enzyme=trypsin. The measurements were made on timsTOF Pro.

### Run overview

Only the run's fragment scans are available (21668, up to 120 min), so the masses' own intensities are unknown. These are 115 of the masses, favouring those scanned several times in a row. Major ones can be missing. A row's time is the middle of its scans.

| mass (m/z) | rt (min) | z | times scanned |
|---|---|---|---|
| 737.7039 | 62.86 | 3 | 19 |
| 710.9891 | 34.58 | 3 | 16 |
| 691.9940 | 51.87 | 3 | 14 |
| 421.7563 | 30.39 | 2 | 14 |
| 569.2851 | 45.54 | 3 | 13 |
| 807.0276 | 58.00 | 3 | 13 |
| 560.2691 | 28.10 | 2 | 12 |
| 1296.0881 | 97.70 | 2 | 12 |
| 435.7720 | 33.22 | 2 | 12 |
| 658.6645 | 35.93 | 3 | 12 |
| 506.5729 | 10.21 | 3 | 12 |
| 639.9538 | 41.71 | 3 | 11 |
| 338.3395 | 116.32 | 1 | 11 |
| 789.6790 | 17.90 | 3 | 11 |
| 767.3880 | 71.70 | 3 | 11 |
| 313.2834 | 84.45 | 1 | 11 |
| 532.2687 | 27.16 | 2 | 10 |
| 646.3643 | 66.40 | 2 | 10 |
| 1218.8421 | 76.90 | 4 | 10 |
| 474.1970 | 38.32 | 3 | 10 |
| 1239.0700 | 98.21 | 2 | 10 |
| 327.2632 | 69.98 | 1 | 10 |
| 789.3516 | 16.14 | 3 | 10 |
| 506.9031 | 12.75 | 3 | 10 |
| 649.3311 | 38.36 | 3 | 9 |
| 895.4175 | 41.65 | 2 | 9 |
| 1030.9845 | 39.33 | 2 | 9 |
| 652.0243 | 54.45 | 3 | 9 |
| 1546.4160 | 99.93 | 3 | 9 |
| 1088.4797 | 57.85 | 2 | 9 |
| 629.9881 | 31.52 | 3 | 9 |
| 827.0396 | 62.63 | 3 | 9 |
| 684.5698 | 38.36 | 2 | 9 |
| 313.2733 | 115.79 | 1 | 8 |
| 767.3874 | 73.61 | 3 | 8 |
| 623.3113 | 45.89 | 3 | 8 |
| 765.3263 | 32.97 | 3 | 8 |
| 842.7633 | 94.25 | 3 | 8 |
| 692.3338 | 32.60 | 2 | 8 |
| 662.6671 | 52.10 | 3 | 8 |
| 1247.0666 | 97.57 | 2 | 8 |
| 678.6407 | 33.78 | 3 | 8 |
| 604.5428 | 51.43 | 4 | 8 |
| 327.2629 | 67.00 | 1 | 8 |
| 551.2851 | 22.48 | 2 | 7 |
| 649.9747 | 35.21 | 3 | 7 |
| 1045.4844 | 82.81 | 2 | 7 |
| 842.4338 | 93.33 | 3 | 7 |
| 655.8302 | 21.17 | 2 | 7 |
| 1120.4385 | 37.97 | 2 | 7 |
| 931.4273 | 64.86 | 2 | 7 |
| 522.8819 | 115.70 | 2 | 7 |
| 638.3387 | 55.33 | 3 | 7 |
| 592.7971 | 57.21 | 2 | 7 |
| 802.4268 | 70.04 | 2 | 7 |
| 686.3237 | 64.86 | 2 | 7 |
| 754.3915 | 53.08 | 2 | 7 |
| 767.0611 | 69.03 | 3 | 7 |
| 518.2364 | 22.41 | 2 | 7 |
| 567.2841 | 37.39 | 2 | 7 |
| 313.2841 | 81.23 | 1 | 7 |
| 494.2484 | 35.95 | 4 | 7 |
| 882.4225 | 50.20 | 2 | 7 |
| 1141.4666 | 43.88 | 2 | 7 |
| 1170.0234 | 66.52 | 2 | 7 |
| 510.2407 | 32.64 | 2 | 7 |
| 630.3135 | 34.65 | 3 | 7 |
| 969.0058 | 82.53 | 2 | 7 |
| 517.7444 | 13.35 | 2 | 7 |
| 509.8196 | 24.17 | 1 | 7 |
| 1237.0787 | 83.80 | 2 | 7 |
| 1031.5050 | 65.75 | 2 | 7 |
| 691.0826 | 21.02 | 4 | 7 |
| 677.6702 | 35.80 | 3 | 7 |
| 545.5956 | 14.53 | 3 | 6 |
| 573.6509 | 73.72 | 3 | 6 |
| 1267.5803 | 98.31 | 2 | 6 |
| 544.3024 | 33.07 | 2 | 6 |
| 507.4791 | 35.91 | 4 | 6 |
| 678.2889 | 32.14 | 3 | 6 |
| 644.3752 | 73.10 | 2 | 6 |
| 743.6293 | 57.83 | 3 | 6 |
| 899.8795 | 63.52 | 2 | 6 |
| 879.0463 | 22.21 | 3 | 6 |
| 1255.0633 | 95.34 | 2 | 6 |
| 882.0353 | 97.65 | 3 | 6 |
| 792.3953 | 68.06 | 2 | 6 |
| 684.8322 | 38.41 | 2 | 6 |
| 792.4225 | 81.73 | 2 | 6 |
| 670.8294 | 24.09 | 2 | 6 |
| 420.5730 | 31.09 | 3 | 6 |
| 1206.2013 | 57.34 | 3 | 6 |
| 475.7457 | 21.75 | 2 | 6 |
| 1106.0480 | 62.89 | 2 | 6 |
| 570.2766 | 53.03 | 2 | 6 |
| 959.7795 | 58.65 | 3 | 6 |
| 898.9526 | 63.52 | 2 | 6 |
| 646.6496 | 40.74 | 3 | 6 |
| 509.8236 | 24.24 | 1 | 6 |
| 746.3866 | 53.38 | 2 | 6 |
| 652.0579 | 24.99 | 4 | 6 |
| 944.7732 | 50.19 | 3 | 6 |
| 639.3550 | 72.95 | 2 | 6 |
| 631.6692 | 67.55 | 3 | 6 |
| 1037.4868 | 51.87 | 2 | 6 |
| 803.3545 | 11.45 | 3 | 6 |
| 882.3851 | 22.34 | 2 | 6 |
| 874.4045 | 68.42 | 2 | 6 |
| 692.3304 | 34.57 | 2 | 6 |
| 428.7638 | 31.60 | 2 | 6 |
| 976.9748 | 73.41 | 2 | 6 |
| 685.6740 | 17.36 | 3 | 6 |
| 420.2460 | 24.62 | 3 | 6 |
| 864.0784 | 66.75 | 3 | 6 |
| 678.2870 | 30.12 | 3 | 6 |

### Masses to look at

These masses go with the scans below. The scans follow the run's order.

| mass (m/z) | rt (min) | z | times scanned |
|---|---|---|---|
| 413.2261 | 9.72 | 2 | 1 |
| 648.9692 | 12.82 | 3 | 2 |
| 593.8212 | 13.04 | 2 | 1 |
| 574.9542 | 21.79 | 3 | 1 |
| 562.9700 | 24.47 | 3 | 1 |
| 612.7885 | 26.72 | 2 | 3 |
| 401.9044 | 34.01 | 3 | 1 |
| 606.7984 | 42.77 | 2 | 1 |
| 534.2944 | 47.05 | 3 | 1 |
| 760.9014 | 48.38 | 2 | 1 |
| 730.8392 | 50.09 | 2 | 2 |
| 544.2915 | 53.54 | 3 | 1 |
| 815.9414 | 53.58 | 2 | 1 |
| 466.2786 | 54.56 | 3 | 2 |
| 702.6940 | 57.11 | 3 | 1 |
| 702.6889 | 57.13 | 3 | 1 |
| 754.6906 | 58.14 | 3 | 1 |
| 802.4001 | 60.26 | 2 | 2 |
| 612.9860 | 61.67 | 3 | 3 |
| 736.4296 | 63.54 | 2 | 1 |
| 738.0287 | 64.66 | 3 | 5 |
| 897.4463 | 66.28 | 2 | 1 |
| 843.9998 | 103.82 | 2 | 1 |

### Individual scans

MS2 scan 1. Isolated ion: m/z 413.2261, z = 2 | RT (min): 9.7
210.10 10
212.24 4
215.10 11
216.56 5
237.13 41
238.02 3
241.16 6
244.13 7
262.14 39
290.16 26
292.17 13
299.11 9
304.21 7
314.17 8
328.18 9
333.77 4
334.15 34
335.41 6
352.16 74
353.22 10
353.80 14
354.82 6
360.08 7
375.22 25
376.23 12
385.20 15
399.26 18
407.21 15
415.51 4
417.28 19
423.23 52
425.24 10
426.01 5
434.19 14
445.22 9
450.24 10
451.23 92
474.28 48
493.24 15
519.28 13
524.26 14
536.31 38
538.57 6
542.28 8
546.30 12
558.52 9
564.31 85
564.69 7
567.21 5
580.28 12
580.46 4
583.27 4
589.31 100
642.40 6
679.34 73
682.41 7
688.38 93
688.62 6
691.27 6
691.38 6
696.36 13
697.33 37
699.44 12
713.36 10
Explained peaks:
* 589.31 = y5+
* 688.38 = y6+
* 451.23 = b4+
* 352.16 = b3+
* 679.34 = b6+
* 423.23 = a4+
* 474.28 = y4+
* 237.13 = b2+
* 334.15 = b3-H2O+
* 375.22 = y3+
* 215.10 = internal VD
* 328.18 = internal VVE
* 314.17 = internal VDV
Peptide: HVDVVEK
Confidence: highly likely, 85%

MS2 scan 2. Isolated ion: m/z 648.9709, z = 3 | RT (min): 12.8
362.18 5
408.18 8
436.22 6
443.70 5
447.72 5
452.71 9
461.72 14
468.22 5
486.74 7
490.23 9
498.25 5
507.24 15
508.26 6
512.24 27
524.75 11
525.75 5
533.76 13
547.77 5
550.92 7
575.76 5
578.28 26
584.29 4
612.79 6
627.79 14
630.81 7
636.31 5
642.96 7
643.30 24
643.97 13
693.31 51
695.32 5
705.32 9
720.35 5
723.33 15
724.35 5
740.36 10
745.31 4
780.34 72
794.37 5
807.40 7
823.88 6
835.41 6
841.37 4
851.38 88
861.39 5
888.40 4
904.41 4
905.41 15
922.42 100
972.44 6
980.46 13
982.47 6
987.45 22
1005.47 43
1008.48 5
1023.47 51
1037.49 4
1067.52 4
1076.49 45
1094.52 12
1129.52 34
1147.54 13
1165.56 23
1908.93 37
Explained peaks:
* 922.42 = y10+
* 851.38 = b8+
* 780.34 = y8+
* 693.31 = y7+
* 1023.47 = b10+
* 1076.49 = b11-H2O+
* 1005.47 = b10-H2O+
* 512.24 = b10++
* 578.28 = y6+
* 643.30 = parent-NH3+++
* 1165.56 = b12+
* 905.41 = b9-NH3+
* 723.33 = b7+
* 507.24 = y5+
* 461.72 = b9++
* 1147.54 = b12-H2O+
* 1094.52 = b11+
* 705.32 = b7-H2O+
* 490.23 = y5-NH3+
* 452.71 = b9-H2O++
* 642.96 = parent-H2O+++
* 436.22 = y4+
* 362.18 = b7++
* 547.77 = b11++
* 636.31 = b6+
* 904.41 = b9-H2O+
Peptide: SRAYSASQATAASN[Deamidated]AASSSR
Confidence: almost certain, 99%

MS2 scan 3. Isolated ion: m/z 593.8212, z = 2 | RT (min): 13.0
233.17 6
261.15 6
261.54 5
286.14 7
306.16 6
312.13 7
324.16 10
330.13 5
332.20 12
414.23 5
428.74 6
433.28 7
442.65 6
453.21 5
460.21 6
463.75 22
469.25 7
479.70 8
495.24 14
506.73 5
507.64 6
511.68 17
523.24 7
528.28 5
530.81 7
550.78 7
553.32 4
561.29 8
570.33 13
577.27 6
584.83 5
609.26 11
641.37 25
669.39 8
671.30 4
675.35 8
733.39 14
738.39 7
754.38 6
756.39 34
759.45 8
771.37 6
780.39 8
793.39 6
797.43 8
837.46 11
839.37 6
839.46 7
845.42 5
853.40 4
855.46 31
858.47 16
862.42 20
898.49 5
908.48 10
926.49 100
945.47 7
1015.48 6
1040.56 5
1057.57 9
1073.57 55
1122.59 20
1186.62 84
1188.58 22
Explained peaks:
* 926.49 = y9+
* 1073.57 = y10+
* 756.39 = y7+
* 855.46 = y8+
* 641.37 = y6+
* 463.75 = y9++
* 570.33 = y5+
* 332.20 = b3+
* 837.46 = y8-H2O+
* 908.48 = y9-H2O+
* 738.39 = y7-H2O+
* 286.14 = internal AVD
* 433.28 = y4+
* 233.17 = a2+
* 754.38 = b7+
* 261.15 = b2+
* 584.83 = parent-H2O++
* 1040.56 = b10+
* 528.28 = b5-H2O+
* 553.32 = y5-NH3+
Peptide: IFAVDAHTGKK
Confidence: highly likely, 90%

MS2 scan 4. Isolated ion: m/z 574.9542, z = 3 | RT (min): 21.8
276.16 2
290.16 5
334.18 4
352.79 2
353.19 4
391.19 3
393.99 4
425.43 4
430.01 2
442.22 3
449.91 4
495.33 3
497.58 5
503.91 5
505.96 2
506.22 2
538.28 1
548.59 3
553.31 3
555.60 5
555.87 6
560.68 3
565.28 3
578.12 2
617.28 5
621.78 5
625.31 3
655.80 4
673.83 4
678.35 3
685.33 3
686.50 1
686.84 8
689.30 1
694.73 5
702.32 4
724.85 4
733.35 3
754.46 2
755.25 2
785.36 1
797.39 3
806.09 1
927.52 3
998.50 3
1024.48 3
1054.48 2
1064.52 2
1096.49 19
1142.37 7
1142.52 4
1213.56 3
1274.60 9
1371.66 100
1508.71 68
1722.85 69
Explained peaks:
* 1371.66 = y12+
* 1722.85 = parent+
* 1508.71 = y13+
* 1274.60 = y11+
* 334.18 = b3-H2O+
* 391.19 = y3+
* 276.16 = y2+
Peptide: TIHPAYRTGTFSDTR
Confidence: highly likely, 90%

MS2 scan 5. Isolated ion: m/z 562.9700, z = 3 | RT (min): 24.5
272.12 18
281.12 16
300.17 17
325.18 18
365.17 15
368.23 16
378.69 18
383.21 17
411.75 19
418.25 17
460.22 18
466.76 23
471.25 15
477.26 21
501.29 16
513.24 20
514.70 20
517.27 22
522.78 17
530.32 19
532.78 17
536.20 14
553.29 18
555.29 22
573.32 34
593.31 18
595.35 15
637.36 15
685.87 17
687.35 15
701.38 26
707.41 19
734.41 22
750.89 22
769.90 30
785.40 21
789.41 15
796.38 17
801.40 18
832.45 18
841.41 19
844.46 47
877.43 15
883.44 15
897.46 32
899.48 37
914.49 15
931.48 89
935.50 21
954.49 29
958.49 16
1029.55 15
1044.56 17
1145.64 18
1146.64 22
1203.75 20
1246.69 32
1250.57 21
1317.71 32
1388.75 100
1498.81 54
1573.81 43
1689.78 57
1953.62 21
Explained peaks:
* 1388.75 = y14+
* 931.48 = y9+
* 1498.81 = y15-H2O+
* 844.46 = y8+
* 1573.81 = y16+
* 573.32 = y11++
* 1317.71 = y13+
* 1246.69 = y12+
* 1146.64 = y11+ isotope
* 1145.64 = y11+
* 685.87 = y14-H2O++
* 914.49 = y9-NH3+
* 883.44 = b10-NH3+
Peptide: LGQAATTLSGGEAQRVK
Confidence: highly likely, 90%

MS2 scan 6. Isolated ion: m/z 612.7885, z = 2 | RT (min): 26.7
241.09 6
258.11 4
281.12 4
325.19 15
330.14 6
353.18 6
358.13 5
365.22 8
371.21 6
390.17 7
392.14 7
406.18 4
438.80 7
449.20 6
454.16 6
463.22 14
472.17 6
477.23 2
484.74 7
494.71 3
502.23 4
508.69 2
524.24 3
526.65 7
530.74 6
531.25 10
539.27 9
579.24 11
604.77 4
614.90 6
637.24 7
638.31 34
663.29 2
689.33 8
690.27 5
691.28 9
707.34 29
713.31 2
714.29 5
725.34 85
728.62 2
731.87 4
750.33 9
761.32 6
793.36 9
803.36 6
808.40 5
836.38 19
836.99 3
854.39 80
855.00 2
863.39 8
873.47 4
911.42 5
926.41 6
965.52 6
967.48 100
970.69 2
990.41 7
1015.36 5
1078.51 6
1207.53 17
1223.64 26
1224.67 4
Explained peaks:
* 967.48 = y9+
* 725.34 = y7+
* 854.39 = y8+
* 638.31 = y6+
* 707.34 = y7-H2O+
* 836.38 = y8-H2O+
* 463.22 = y4-NH3+
* 539.27 = y10-H2O++
* 353.18 = b3-H2O+
* 1078.51 = y10-NH3+
* 258.11 = b2+
Peptide: EQIESGTDFAK
Confidence: almost certain, 99%

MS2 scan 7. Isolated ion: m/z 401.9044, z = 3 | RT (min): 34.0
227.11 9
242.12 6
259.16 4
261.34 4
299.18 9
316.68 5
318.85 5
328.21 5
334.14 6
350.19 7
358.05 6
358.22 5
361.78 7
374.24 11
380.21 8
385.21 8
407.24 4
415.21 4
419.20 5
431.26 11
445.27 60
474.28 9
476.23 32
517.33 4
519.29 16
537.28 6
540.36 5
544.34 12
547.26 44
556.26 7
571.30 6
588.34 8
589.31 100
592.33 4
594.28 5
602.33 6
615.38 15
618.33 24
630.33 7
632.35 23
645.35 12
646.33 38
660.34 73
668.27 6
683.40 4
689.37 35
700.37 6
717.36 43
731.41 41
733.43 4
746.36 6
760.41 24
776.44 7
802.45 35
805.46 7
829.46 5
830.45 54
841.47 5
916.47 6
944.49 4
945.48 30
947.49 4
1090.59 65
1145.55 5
Explained peaks:
* 589.31 = b5+
* 660.34 = b6+
* 1090.59 = y10+
* 445.27 = y4+
* 830.45 = b8+
* 802.45 = a8+
* 632.35 = a6+
* 615.38 = y6+
* 544.34 = y5+
* 374.24 = y3+
* 474.28 = b4+
* 334.14 = internal FDA
* 537.28 = y10-NH3++
* 571.30 = b5-H2O+
Peptide: IGRFDAVAINK
Confidence: highly likely, 90%

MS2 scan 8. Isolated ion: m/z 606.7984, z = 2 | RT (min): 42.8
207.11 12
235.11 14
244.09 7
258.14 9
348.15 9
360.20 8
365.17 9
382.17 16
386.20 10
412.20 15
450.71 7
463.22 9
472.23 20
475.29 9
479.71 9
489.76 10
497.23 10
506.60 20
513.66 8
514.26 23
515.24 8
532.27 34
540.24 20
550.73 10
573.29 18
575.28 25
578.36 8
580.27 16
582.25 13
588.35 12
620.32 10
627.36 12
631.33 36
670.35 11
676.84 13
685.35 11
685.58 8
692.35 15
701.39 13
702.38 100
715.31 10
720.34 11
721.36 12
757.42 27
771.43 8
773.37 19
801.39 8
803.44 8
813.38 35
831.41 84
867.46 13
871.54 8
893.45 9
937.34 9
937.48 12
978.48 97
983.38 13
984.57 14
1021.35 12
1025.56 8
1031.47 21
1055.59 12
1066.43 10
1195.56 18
Explained peaks:
* 702.38 = y6+
* 978.48 = y8+
* 831.41 = y7+
* 631.33 = y5+
* 532.27 = y4+
* 514.26 = y4-H2O+
* 382.17 = b3+
* 235.11 = b2+
* 582.25 = b5+
* 207.11 = a2+
* 685.35 = y6-NH3+
* 489.76 = y8++
* 386.20 = y3-H2O+
* 258.14 = y2-H2O+
* 348.15 = internal FEA
* 515.24 = y4-NH3+
Peptide: SFFEAVQQEK
Confidence: almost certain, 99%

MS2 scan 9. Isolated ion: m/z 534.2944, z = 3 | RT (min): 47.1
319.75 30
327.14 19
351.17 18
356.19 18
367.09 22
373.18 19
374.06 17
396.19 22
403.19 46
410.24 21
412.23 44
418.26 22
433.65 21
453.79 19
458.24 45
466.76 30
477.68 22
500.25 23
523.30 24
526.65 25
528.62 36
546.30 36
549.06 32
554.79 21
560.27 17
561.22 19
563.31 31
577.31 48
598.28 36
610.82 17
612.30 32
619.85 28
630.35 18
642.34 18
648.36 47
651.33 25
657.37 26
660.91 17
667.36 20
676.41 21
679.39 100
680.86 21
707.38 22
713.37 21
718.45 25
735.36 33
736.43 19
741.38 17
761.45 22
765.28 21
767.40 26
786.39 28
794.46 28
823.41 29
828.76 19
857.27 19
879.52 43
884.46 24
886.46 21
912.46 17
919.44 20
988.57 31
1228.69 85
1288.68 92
Explained peaks:
* 1288.68 = y11+
* 577.31 = b10++
* 648.36 = y6+
* 403.19 = internal AETT
* 458.24 = b4-H2O+
* 528.62 = parent-NH3+++
* 988.57 = y9+
* 563.31 = y10++
* 823.41 = b7-NH3+
* 761.45 = y7+
* 630.35 = y6-H2O+
Peptide: QIAYHLNIAETTVK
Confidence: highly likely, 90%

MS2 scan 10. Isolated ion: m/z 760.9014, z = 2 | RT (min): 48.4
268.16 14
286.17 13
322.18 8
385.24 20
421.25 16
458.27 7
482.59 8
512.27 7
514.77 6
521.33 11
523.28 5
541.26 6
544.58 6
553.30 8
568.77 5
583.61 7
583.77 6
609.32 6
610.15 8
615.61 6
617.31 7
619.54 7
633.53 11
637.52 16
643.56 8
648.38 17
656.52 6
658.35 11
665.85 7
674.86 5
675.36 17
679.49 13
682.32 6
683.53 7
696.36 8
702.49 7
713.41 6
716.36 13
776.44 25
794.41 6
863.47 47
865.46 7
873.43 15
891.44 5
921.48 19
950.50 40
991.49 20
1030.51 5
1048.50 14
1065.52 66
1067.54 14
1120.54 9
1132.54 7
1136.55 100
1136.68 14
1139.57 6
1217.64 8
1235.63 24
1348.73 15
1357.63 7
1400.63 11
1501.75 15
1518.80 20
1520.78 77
Explained peaks:
* 1136.55 = y10+
* 1065.52 = y9+
* 863.47 = y7+
* 950.50 = y8+
* 776.44 = y6+
* 1235.63 = y11+
* 385.24 = b4+
* 648.38 = y5+
* 421.25 = y3+
* 873.43 = b9+
* 1348.73 = y12+
* 268.16 = b3-H2O+
* 1048.50 = y9-NH3+
* 286.17 = b3+
* 322.18 = y2+
* 553.30 = b6-H2O+
* 1217.64 = y11-H2O+
* 665.85 = y12-H2O++
* 609.32 = y11-H2O++
* 674.86 = y12++
Peptide: ATIVADSSQQVVFR
Confidence: almost certain, 99%

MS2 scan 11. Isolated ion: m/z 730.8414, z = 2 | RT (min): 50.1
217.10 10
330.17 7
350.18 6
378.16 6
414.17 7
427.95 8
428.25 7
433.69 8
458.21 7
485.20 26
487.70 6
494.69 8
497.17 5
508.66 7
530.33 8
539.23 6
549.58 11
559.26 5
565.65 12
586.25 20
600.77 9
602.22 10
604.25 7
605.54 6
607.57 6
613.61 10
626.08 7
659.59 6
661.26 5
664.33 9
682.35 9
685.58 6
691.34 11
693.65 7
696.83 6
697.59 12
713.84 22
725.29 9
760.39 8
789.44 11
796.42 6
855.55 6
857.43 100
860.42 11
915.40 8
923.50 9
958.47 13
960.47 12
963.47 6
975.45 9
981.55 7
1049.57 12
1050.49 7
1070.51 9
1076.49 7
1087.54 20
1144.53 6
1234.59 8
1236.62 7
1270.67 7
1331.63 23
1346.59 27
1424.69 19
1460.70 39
Explained peaks:
* 857.43 = y8+
* 485.20 = b4-H2O+
* 1331.63 = y12+
* 1087.54 = y10+
* 586.25 = b5-H2O+
* 958.47 = y9+
* 1070.51 = y10-NH3+
* 530.33 = y5+
* 1234.59 = y11+
* 760.39 = y7+
* 604.25 = b5+
* 378.16 = internal FET
Peptide: EPFETPDDLNGVK
Confidence: almost certain, 99%

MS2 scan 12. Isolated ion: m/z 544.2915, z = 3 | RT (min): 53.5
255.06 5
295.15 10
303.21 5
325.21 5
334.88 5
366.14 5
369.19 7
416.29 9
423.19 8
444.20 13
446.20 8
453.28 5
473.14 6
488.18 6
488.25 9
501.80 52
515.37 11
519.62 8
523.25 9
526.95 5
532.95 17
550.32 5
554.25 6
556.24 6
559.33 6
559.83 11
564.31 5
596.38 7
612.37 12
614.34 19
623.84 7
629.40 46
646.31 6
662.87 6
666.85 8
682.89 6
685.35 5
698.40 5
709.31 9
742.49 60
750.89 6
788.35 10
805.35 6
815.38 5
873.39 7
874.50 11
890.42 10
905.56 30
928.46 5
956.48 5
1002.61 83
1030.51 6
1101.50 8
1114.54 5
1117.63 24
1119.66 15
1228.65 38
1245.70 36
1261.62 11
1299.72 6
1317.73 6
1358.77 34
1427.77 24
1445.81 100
Explained peaks:
* 1445.81 = y12+
* 1002.61 = y8+
* 742.49 = y6+
* 501.80 = y8++
* 629.40 = y5+
* 1228.65 = y10-NH3+
* 1245.70 = y10+
* 1358.77 = y11+
* 905.56 = y7+
* 1427.77 = y12-H2O+
* 1117.63 = y9+
* 614.34 = y10-H2O++
* 444.20 = internal SLQD
* 612.37 = y5-NH3+
* 515.37 = y4+
* 416.29 = y3+
* 488.25 = internal PYLN
* 709.31 = b7-NH3+
* 559.33 = y9++
* 303.21 = y2+
* 453.28 = y7++
* 550.32 = y9-H2O++
Peptide: GQSLQDPYLNVLRK
Confidence: highly likely, 90%

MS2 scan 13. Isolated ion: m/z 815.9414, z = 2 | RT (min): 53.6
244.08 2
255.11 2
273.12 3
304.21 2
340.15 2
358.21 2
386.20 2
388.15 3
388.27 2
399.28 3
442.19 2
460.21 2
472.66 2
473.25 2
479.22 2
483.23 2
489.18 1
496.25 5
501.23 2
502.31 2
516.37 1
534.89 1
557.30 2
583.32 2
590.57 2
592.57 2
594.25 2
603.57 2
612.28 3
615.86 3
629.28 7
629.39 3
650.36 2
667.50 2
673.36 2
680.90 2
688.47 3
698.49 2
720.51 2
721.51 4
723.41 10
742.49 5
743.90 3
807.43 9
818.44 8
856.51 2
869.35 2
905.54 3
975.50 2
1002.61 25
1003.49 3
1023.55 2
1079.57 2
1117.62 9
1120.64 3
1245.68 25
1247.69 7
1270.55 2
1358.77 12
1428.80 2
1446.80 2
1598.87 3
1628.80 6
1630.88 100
The same neutral mass as scan 12, at another charge and at about the same time. The peaks in common include scan 12's y5+, y6+, y7+, y8+, y9+, y10+ and y11+.
Explained peaks:
* 1630.88 = parent+
* 1245.68 = y10+
* 1002.61 = y8+
* 1358.77 = y11+
* 723.41 = y12++
* 807.43 = parent-NH3++
* 1117.62 = y9+
* 629.28 = b6+
* 496.25 = b5-H2O+
* 742.49 = y6+
* 905.54 = y7+
* 273.12 = b3+
* 629.39 = y5+
* 255.11 = b3-H2O+
* 358.21 = a4+
* 1428.80 = y12-NH3+
* 386.20 = b4+
Peptide: GQSLQDPYLNVLRK
Confidence: almost certain, 99%

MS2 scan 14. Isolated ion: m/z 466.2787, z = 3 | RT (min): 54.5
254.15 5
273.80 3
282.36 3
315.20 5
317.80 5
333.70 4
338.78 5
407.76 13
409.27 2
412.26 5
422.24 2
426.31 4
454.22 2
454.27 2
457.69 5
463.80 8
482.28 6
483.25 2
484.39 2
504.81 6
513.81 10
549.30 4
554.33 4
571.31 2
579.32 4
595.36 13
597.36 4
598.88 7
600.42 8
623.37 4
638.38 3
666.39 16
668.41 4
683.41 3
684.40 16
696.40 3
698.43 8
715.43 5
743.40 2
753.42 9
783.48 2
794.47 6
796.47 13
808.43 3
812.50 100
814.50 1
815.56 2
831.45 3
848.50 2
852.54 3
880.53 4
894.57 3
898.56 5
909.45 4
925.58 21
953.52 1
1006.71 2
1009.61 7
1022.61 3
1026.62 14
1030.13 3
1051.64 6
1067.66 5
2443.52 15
Explained peaks:
* 812.50 = y7+
* 925.58 = y8+
* 666.39 = internal PDRLIA
* 1026.62 = y9+
* 595.36 = internal PDRLI
* 513.81 = y9++
* 600.42 = y5+
* 698.43 = y6-NH3+
* 1009.61 = y9-NH3+
* 598.88 = y11++
* 504.81 = y9-H2O++
* 794.47 = y7-H2O+
* 715.43 = y6+
* 454.22 = b5-H2O+
* 953.52 = b9+
Peptide: EAGLTIPDRLIAK
Confidence: almost certain, 99%

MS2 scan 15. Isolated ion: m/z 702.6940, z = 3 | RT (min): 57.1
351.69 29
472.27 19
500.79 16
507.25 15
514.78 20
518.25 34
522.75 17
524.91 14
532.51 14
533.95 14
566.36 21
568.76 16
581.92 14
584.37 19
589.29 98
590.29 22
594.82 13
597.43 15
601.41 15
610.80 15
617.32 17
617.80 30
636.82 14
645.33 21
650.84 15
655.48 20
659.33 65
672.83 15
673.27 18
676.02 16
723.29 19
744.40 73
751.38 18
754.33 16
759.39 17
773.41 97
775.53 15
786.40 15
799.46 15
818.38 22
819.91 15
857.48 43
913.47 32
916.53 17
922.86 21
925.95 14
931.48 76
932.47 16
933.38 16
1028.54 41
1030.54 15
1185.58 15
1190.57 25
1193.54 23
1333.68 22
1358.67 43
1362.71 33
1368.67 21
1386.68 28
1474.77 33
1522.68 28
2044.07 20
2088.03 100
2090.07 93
Explained peaks:
* 589.29 = y5+
* 773.41 = y7+
* 931.48 = y9+
* 744.40 = b7+
* 857.48 = b8+
* 1028.54 = b11+
* 518.25 = y4+
* 913.47 = y9-H2O+
* 351.69 = y6++
* 1522.68 = y15+
* 1386.68 = b15-H2O+
* 818.38 = y16++
* 1333.68 = b14+
* 566.36 = b6-H2O+
* 514.78 = b11++
* 584.37 = b6+
* 759.39 = b16++
* 786.40 = b17-NH3++
* 1185.58 = y13-CH4SO+
* 672.83 = y14-H2O++
Peptide: KGLATLC[Carbamidomethyl]IGGGM[Oxidation]GTALAVERD
Confidence: almost certain, 99%

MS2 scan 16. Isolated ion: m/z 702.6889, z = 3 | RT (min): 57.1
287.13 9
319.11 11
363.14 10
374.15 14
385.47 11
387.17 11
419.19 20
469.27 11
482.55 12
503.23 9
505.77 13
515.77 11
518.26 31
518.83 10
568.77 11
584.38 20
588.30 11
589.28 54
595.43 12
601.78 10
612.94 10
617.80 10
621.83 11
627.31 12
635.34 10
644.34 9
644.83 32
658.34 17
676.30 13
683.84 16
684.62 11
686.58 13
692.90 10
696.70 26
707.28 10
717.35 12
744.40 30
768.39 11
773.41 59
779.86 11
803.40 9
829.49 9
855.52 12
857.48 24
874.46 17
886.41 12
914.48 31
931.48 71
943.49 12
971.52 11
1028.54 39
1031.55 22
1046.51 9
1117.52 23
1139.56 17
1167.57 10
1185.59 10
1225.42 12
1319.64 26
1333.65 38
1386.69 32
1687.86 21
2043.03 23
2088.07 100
Same precursor as scan 15 and at about the same time. Recurring here: scan 15's b6+, b7+, b8+, b11+, y4+, y5+, y7+ and y9+.
Explained peaks:
* 931.48 = y9+
* 773.41 = y7+
* 589.28 = y5+
* 1028.54 = b11+
* 1333.65 = b14+
* 1386.69 = b15-H2O+
* 518.26 = y4+
* 744.40 = b7+
* 696.70 = parent-H2O+++
* 857.48 = b8+
* 1117.52 = y11-H2O+
* 1687.86 = b18+
* 419.19 = y3+
* 584.38 = b6+
* 874.46 = y8+
* 658.34 = b14-H2O++
* 505.77 = b11-H2O++
* 588.30 = b12++
* 971.52 = b10+
* 829.49 = a8+
Peptide: KGLATLC[Carbamidomethyl]IGGGM[Oxidation]GTALAVERD
Confidence: almost certain, 99%

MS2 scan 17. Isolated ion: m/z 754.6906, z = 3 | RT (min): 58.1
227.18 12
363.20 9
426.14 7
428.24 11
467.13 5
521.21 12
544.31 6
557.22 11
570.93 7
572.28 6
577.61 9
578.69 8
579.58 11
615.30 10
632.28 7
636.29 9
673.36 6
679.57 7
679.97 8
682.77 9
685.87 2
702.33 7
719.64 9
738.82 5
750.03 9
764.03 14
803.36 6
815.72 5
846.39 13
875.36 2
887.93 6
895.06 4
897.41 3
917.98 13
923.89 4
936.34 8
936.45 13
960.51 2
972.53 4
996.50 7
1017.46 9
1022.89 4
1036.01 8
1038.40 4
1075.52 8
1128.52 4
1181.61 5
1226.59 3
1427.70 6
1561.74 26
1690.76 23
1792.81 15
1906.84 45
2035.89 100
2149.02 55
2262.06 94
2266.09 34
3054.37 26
Explained peaks:
* 2035.89 = y16+
* 2262.06 = parent+
* 2149.02 = y17+
* 1906.84 = y15+
* 1561.74 = y12+
* 1690.76 = y13+
* 636.29 = y15+++
* 673.36 = y5+
* 887.93 = y14-NH3++
* 544.31 = y4+
* 572.28 = b5+
* 738.82 = b12++
* 972.53 = y7+
* 923.89 = b15++
Peptide: LLEDTEEDHAHWLEQQLR
Confidence: almost certain, 99%

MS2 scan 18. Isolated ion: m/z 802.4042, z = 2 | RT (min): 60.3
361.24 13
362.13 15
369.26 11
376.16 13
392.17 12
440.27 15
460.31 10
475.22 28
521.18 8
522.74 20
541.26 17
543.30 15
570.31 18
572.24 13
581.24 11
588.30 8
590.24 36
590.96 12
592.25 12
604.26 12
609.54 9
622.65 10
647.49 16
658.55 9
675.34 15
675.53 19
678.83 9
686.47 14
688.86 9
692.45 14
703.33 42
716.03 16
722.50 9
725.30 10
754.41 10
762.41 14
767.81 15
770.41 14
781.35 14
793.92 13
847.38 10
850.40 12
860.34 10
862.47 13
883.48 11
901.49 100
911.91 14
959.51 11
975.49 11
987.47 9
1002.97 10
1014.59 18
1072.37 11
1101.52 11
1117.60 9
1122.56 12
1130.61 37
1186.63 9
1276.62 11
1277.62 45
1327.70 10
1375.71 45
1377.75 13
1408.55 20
Explained peaks:
* 901.49 = y8+
* 1375.71 = y12+
* 703.33 = b6+
* 590.24 = b5+
* 475.22 = b4+
* 1014.59 = y9+
* 541.26 = internal PSQEV
* 675.34 = a6+
* 362.13 = internal VM[Oxidation]D
* 770.41 = parent-CH4SO++
* 572.24 = b5-H2O+
* 361.24 = y3+
* 1276.62 = y11+
* 883.48 = y8-H2O+
* 460.31 = y4+
Peptide: DIVM[Oxidation]DIPSQEVITK
Confidence: almost certain, 99%

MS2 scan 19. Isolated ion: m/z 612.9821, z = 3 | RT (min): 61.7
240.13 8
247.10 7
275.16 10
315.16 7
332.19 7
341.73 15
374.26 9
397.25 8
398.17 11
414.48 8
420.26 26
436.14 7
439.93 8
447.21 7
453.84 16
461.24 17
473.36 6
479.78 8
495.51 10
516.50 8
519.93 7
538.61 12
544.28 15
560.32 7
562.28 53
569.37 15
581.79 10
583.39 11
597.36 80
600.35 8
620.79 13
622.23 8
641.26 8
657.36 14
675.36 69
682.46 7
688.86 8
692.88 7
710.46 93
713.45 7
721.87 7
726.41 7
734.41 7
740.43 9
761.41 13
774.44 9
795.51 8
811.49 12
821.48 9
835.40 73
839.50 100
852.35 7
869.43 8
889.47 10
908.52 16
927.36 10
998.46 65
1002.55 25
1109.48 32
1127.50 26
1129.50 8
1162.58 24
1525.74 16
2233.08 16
Explained peaks:
* 839.50 = b7+
* 710.46 = b6+
* 597.36 = b5+
* 835.40 = y7+
* 675.36 = y6+
* 998.46 = y8+
* 562.28 = y5+
* 1109.48 = y9-H2O+
* 420.26 = b7++
* 1127.50 = y9+
* 1002.55 = b8+
* 1162.58 = b9+
* 461.24 = y4+
* 569.37 = a5+
* 544.28 = y5-H2O+
* 657.36 = y6-H2O+
* 620.79 = y10++
* 821.48 = b7-H2O+
* 688.86 = b11++
* 869.43 = y14++
* 332.19 = y3+
* 682.46 = a6+
Peptide: VLRDLIEYC[Carbamidomethyl]LTEGQK
Confidence: almost certain, 99%

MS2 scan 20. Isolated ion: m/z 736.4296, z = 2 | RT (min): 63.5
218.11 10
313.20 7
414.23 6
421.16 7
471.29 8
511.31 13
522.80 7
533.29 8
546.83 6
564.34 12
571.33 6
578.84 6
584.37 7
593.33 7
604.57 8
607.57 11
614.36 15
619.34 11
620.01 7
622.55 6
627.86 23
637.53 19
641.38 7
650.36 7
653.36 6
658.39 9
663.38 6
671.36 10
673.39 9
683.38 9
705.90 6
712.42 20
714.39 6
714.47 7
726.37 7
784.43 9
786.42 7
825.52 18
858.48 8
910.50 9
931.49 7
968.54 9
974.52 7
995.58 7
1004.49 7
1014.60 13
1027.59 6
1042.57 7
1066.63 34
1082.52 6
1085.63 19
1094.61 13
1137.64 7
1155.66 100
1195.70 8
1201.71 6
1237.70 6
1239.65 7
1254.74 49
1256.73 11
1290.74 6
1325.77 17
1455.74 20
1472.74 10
Explained peaks:
* 1155.66 = b13+
* 1254.74 = b14+
* 1066.63 = b12-H2O+
* 627.86 = b14++
* 712.42 = b8+
* 825.52 = b9+
* 1325.77 = b15+
* 218.11 = y2+
* 471.29 = b5+
* 641.38 = b7+
* 1137.64 = b13-H2O+
* 584.37 = b6+
* 995.58 = b11-H2O+
* 1237.70 = b14-NH3+
* 663.38 = b15++
Peptide: KVSGVLGALSTAAVAQ
Confidence: highly likely, 90%

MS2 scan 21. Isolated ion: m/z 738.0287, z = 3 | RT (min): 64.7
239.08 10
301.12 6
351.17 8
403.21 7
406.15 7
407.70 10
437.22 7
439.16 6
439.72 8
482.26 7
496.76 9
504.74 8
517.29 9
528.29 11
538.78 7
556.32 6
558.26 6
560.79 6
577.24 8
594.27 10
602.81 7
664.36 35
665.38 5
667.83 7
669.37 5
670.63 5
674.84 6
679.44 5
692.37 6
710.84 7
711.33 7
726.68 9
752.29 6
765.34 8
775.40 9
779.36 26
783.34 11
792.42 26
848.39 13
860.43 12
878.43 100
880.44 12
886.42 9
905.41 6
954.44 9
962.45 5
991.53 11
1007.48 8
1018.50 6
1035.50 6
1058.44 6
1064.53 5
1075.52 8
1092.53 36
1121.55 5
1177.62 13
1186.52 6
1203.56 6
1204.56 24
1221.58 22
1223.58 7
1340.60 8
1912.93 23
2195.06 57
Explained peaks:
* 878.43 = y8+
* 1092.53 = b9+
* 860.43 = y8-H2O+
* 439.72 = y8++
* 1007.48 = y9+
* 674.84 = y12++
* 560.79 = y10++
* 1064.53 = a9+
Peptide: INFFVDQEVLESSSIEDIK
Confidence: about even, 60%

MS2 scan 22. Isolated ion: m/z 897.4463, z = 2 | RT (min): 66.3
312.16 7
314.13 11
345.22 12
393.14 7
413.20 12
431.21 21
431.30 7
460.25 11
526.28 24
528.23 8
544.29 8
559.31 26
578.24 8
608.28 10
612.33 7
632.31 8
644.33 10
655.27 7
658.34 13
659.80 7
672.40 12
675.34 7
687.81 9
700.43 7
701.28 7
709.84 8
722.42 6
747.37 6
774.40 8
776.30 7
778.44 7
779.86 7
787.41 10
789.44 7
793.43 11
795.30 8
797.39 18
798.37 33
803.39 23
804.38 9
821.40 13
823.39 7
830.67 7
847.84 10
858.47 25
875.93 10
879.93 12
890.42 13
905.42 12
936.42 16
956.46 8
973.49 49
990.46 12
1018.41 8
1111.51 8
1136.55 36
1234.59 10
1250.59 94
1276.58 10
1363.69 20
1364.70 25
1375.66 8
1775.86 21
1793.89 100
Explained peaks:
* 1793.89 = parent+
* 1250.59 = y11+
* 973.49 = y9+
* 1136.55 = y10+
* 559.31 = y5+
* 858.47 = y8+
* 1364.70 = y12+ isotope
* 526.28 = b5-H2O+
* 803.39 = b7-H2O+
* 431.21 = b4+
* 1363.69 = y12+
* 797.39 = y14++
* 936.42 = b8+
* 821.40 = b7+
* 658.34 = b6+
* 345.22 = y3+
* 672.40 = y6+
* 413.20 = b4-H2O+
* 460.25 = y4+
* 804.38 = b7-NH3+
* 544.29 = b5+
* 956.46 = y9-NH3+
* 312.16 = b3-H2O+
Peptide: TVETINYDADIVDVAR
Confidence: almost certain, 99%

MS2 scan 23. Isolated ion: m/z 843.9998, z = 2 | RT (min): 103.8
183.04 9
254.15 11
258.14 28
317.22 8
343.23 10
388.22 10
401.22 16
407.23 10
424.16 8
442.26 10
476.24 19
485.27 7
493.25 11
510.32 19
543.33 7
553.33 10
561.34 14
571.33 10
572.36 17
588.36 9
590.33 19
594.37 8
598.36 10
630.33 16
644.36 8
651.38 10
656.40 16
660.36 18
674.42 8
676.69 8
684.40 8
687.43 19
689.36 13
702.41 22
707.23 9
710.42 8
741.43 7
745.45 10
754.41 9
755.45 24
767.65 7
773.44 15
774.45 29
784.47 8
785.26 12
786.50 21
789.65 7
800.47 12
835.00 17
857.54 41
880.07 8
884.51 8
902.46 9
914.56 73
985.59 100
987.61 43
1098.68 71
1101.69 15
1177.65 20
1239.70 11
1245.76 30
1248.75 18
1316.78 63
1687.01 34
Explained peaks:
* 985.59 = y11+
* 914.56 = y10+
* 1098.68 = y12+
* 1316.78 = y14+
* 857.54 = y9+
* 1687.01 = parent+
* 1245.76 = y13+
* 258.14 = b3+
* 755.45 = b8-H2O+
* 702.41 = b7+
* 786.50 = y8+
* 687.43 = y7+
* 835.00 = parent-H2O++
* 773.44 = b8+
* 1239.70 = b14-H2O+
* 571.33 = b6-H2O+
* 442.26 = b5+
* 745.45 = a8+
* 684.40 = b7-H2O+
* 317.22 = y3+
* 784.47 = y17-H2O++
* 674.42 = a7+
Peptide: TVGIAFLAGAVVASLLGK
Confidence: almost certain, 99%

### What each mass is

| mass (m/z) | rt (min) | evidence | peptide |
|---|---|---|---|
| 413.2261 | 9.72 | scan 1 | HVDVVEK |
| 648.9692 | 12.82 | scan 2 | SRAYSASQATAASN[Deamidated]AASSSR |
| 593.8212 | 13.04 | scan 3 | IFAVDAHTGKK |
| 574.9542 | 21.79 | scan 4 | TIHPAYRTGTFSDTR |
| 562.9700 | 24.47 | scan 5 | LGQAATTLSGGEAQRVK |
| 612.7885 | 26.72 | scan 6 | EQIESGTDFAK |
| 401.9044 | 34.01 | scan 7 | IGRFDAVAINK |
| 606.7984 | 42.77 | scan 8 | SFFEAVQQEK |
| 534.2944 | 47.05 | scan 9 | QIAYHLNIAETTVK |
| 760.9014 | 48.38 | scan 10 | ATIVADSSQQVVFR |
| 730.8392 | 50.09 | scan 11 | EPFETPDDLNGVK |
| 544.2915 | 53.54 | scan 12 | GQSLQDPYLNVLRK |
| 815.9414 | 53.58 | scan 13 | GQSLQDPYLNVLRK |
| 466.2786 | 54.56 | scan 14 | EAGLTIPDRLIAK |
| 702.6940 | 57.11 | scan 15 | KGLATLC[Carbamidomethyl]IGGGM[Oxidation]GTALAVERD |
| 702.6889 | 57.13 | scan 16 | KGLATLC[Carbamidomethyl]IGGGM[Oxidation]GTALAVERD |
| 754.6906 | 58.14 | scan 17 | LLEDTEEDHAHWLEQQLR |
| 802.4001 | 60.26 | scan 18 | DIVM[Oxidation]DIPSQEVITK |
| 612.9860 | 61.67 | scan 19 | VLRDLIEYC[Carbamidomethyl]LTEGQK |
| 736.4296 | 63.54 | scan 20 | KVSGVLGALSTAAVAQ |
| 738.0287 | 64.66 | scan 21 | INFFVDQEVLESSSIEDIK (uncertain) |
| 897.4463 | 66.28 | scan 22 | TVETINYDADIVDVAR |
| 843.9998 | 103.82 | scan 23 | TVGIAFLAGAVVASLLGK |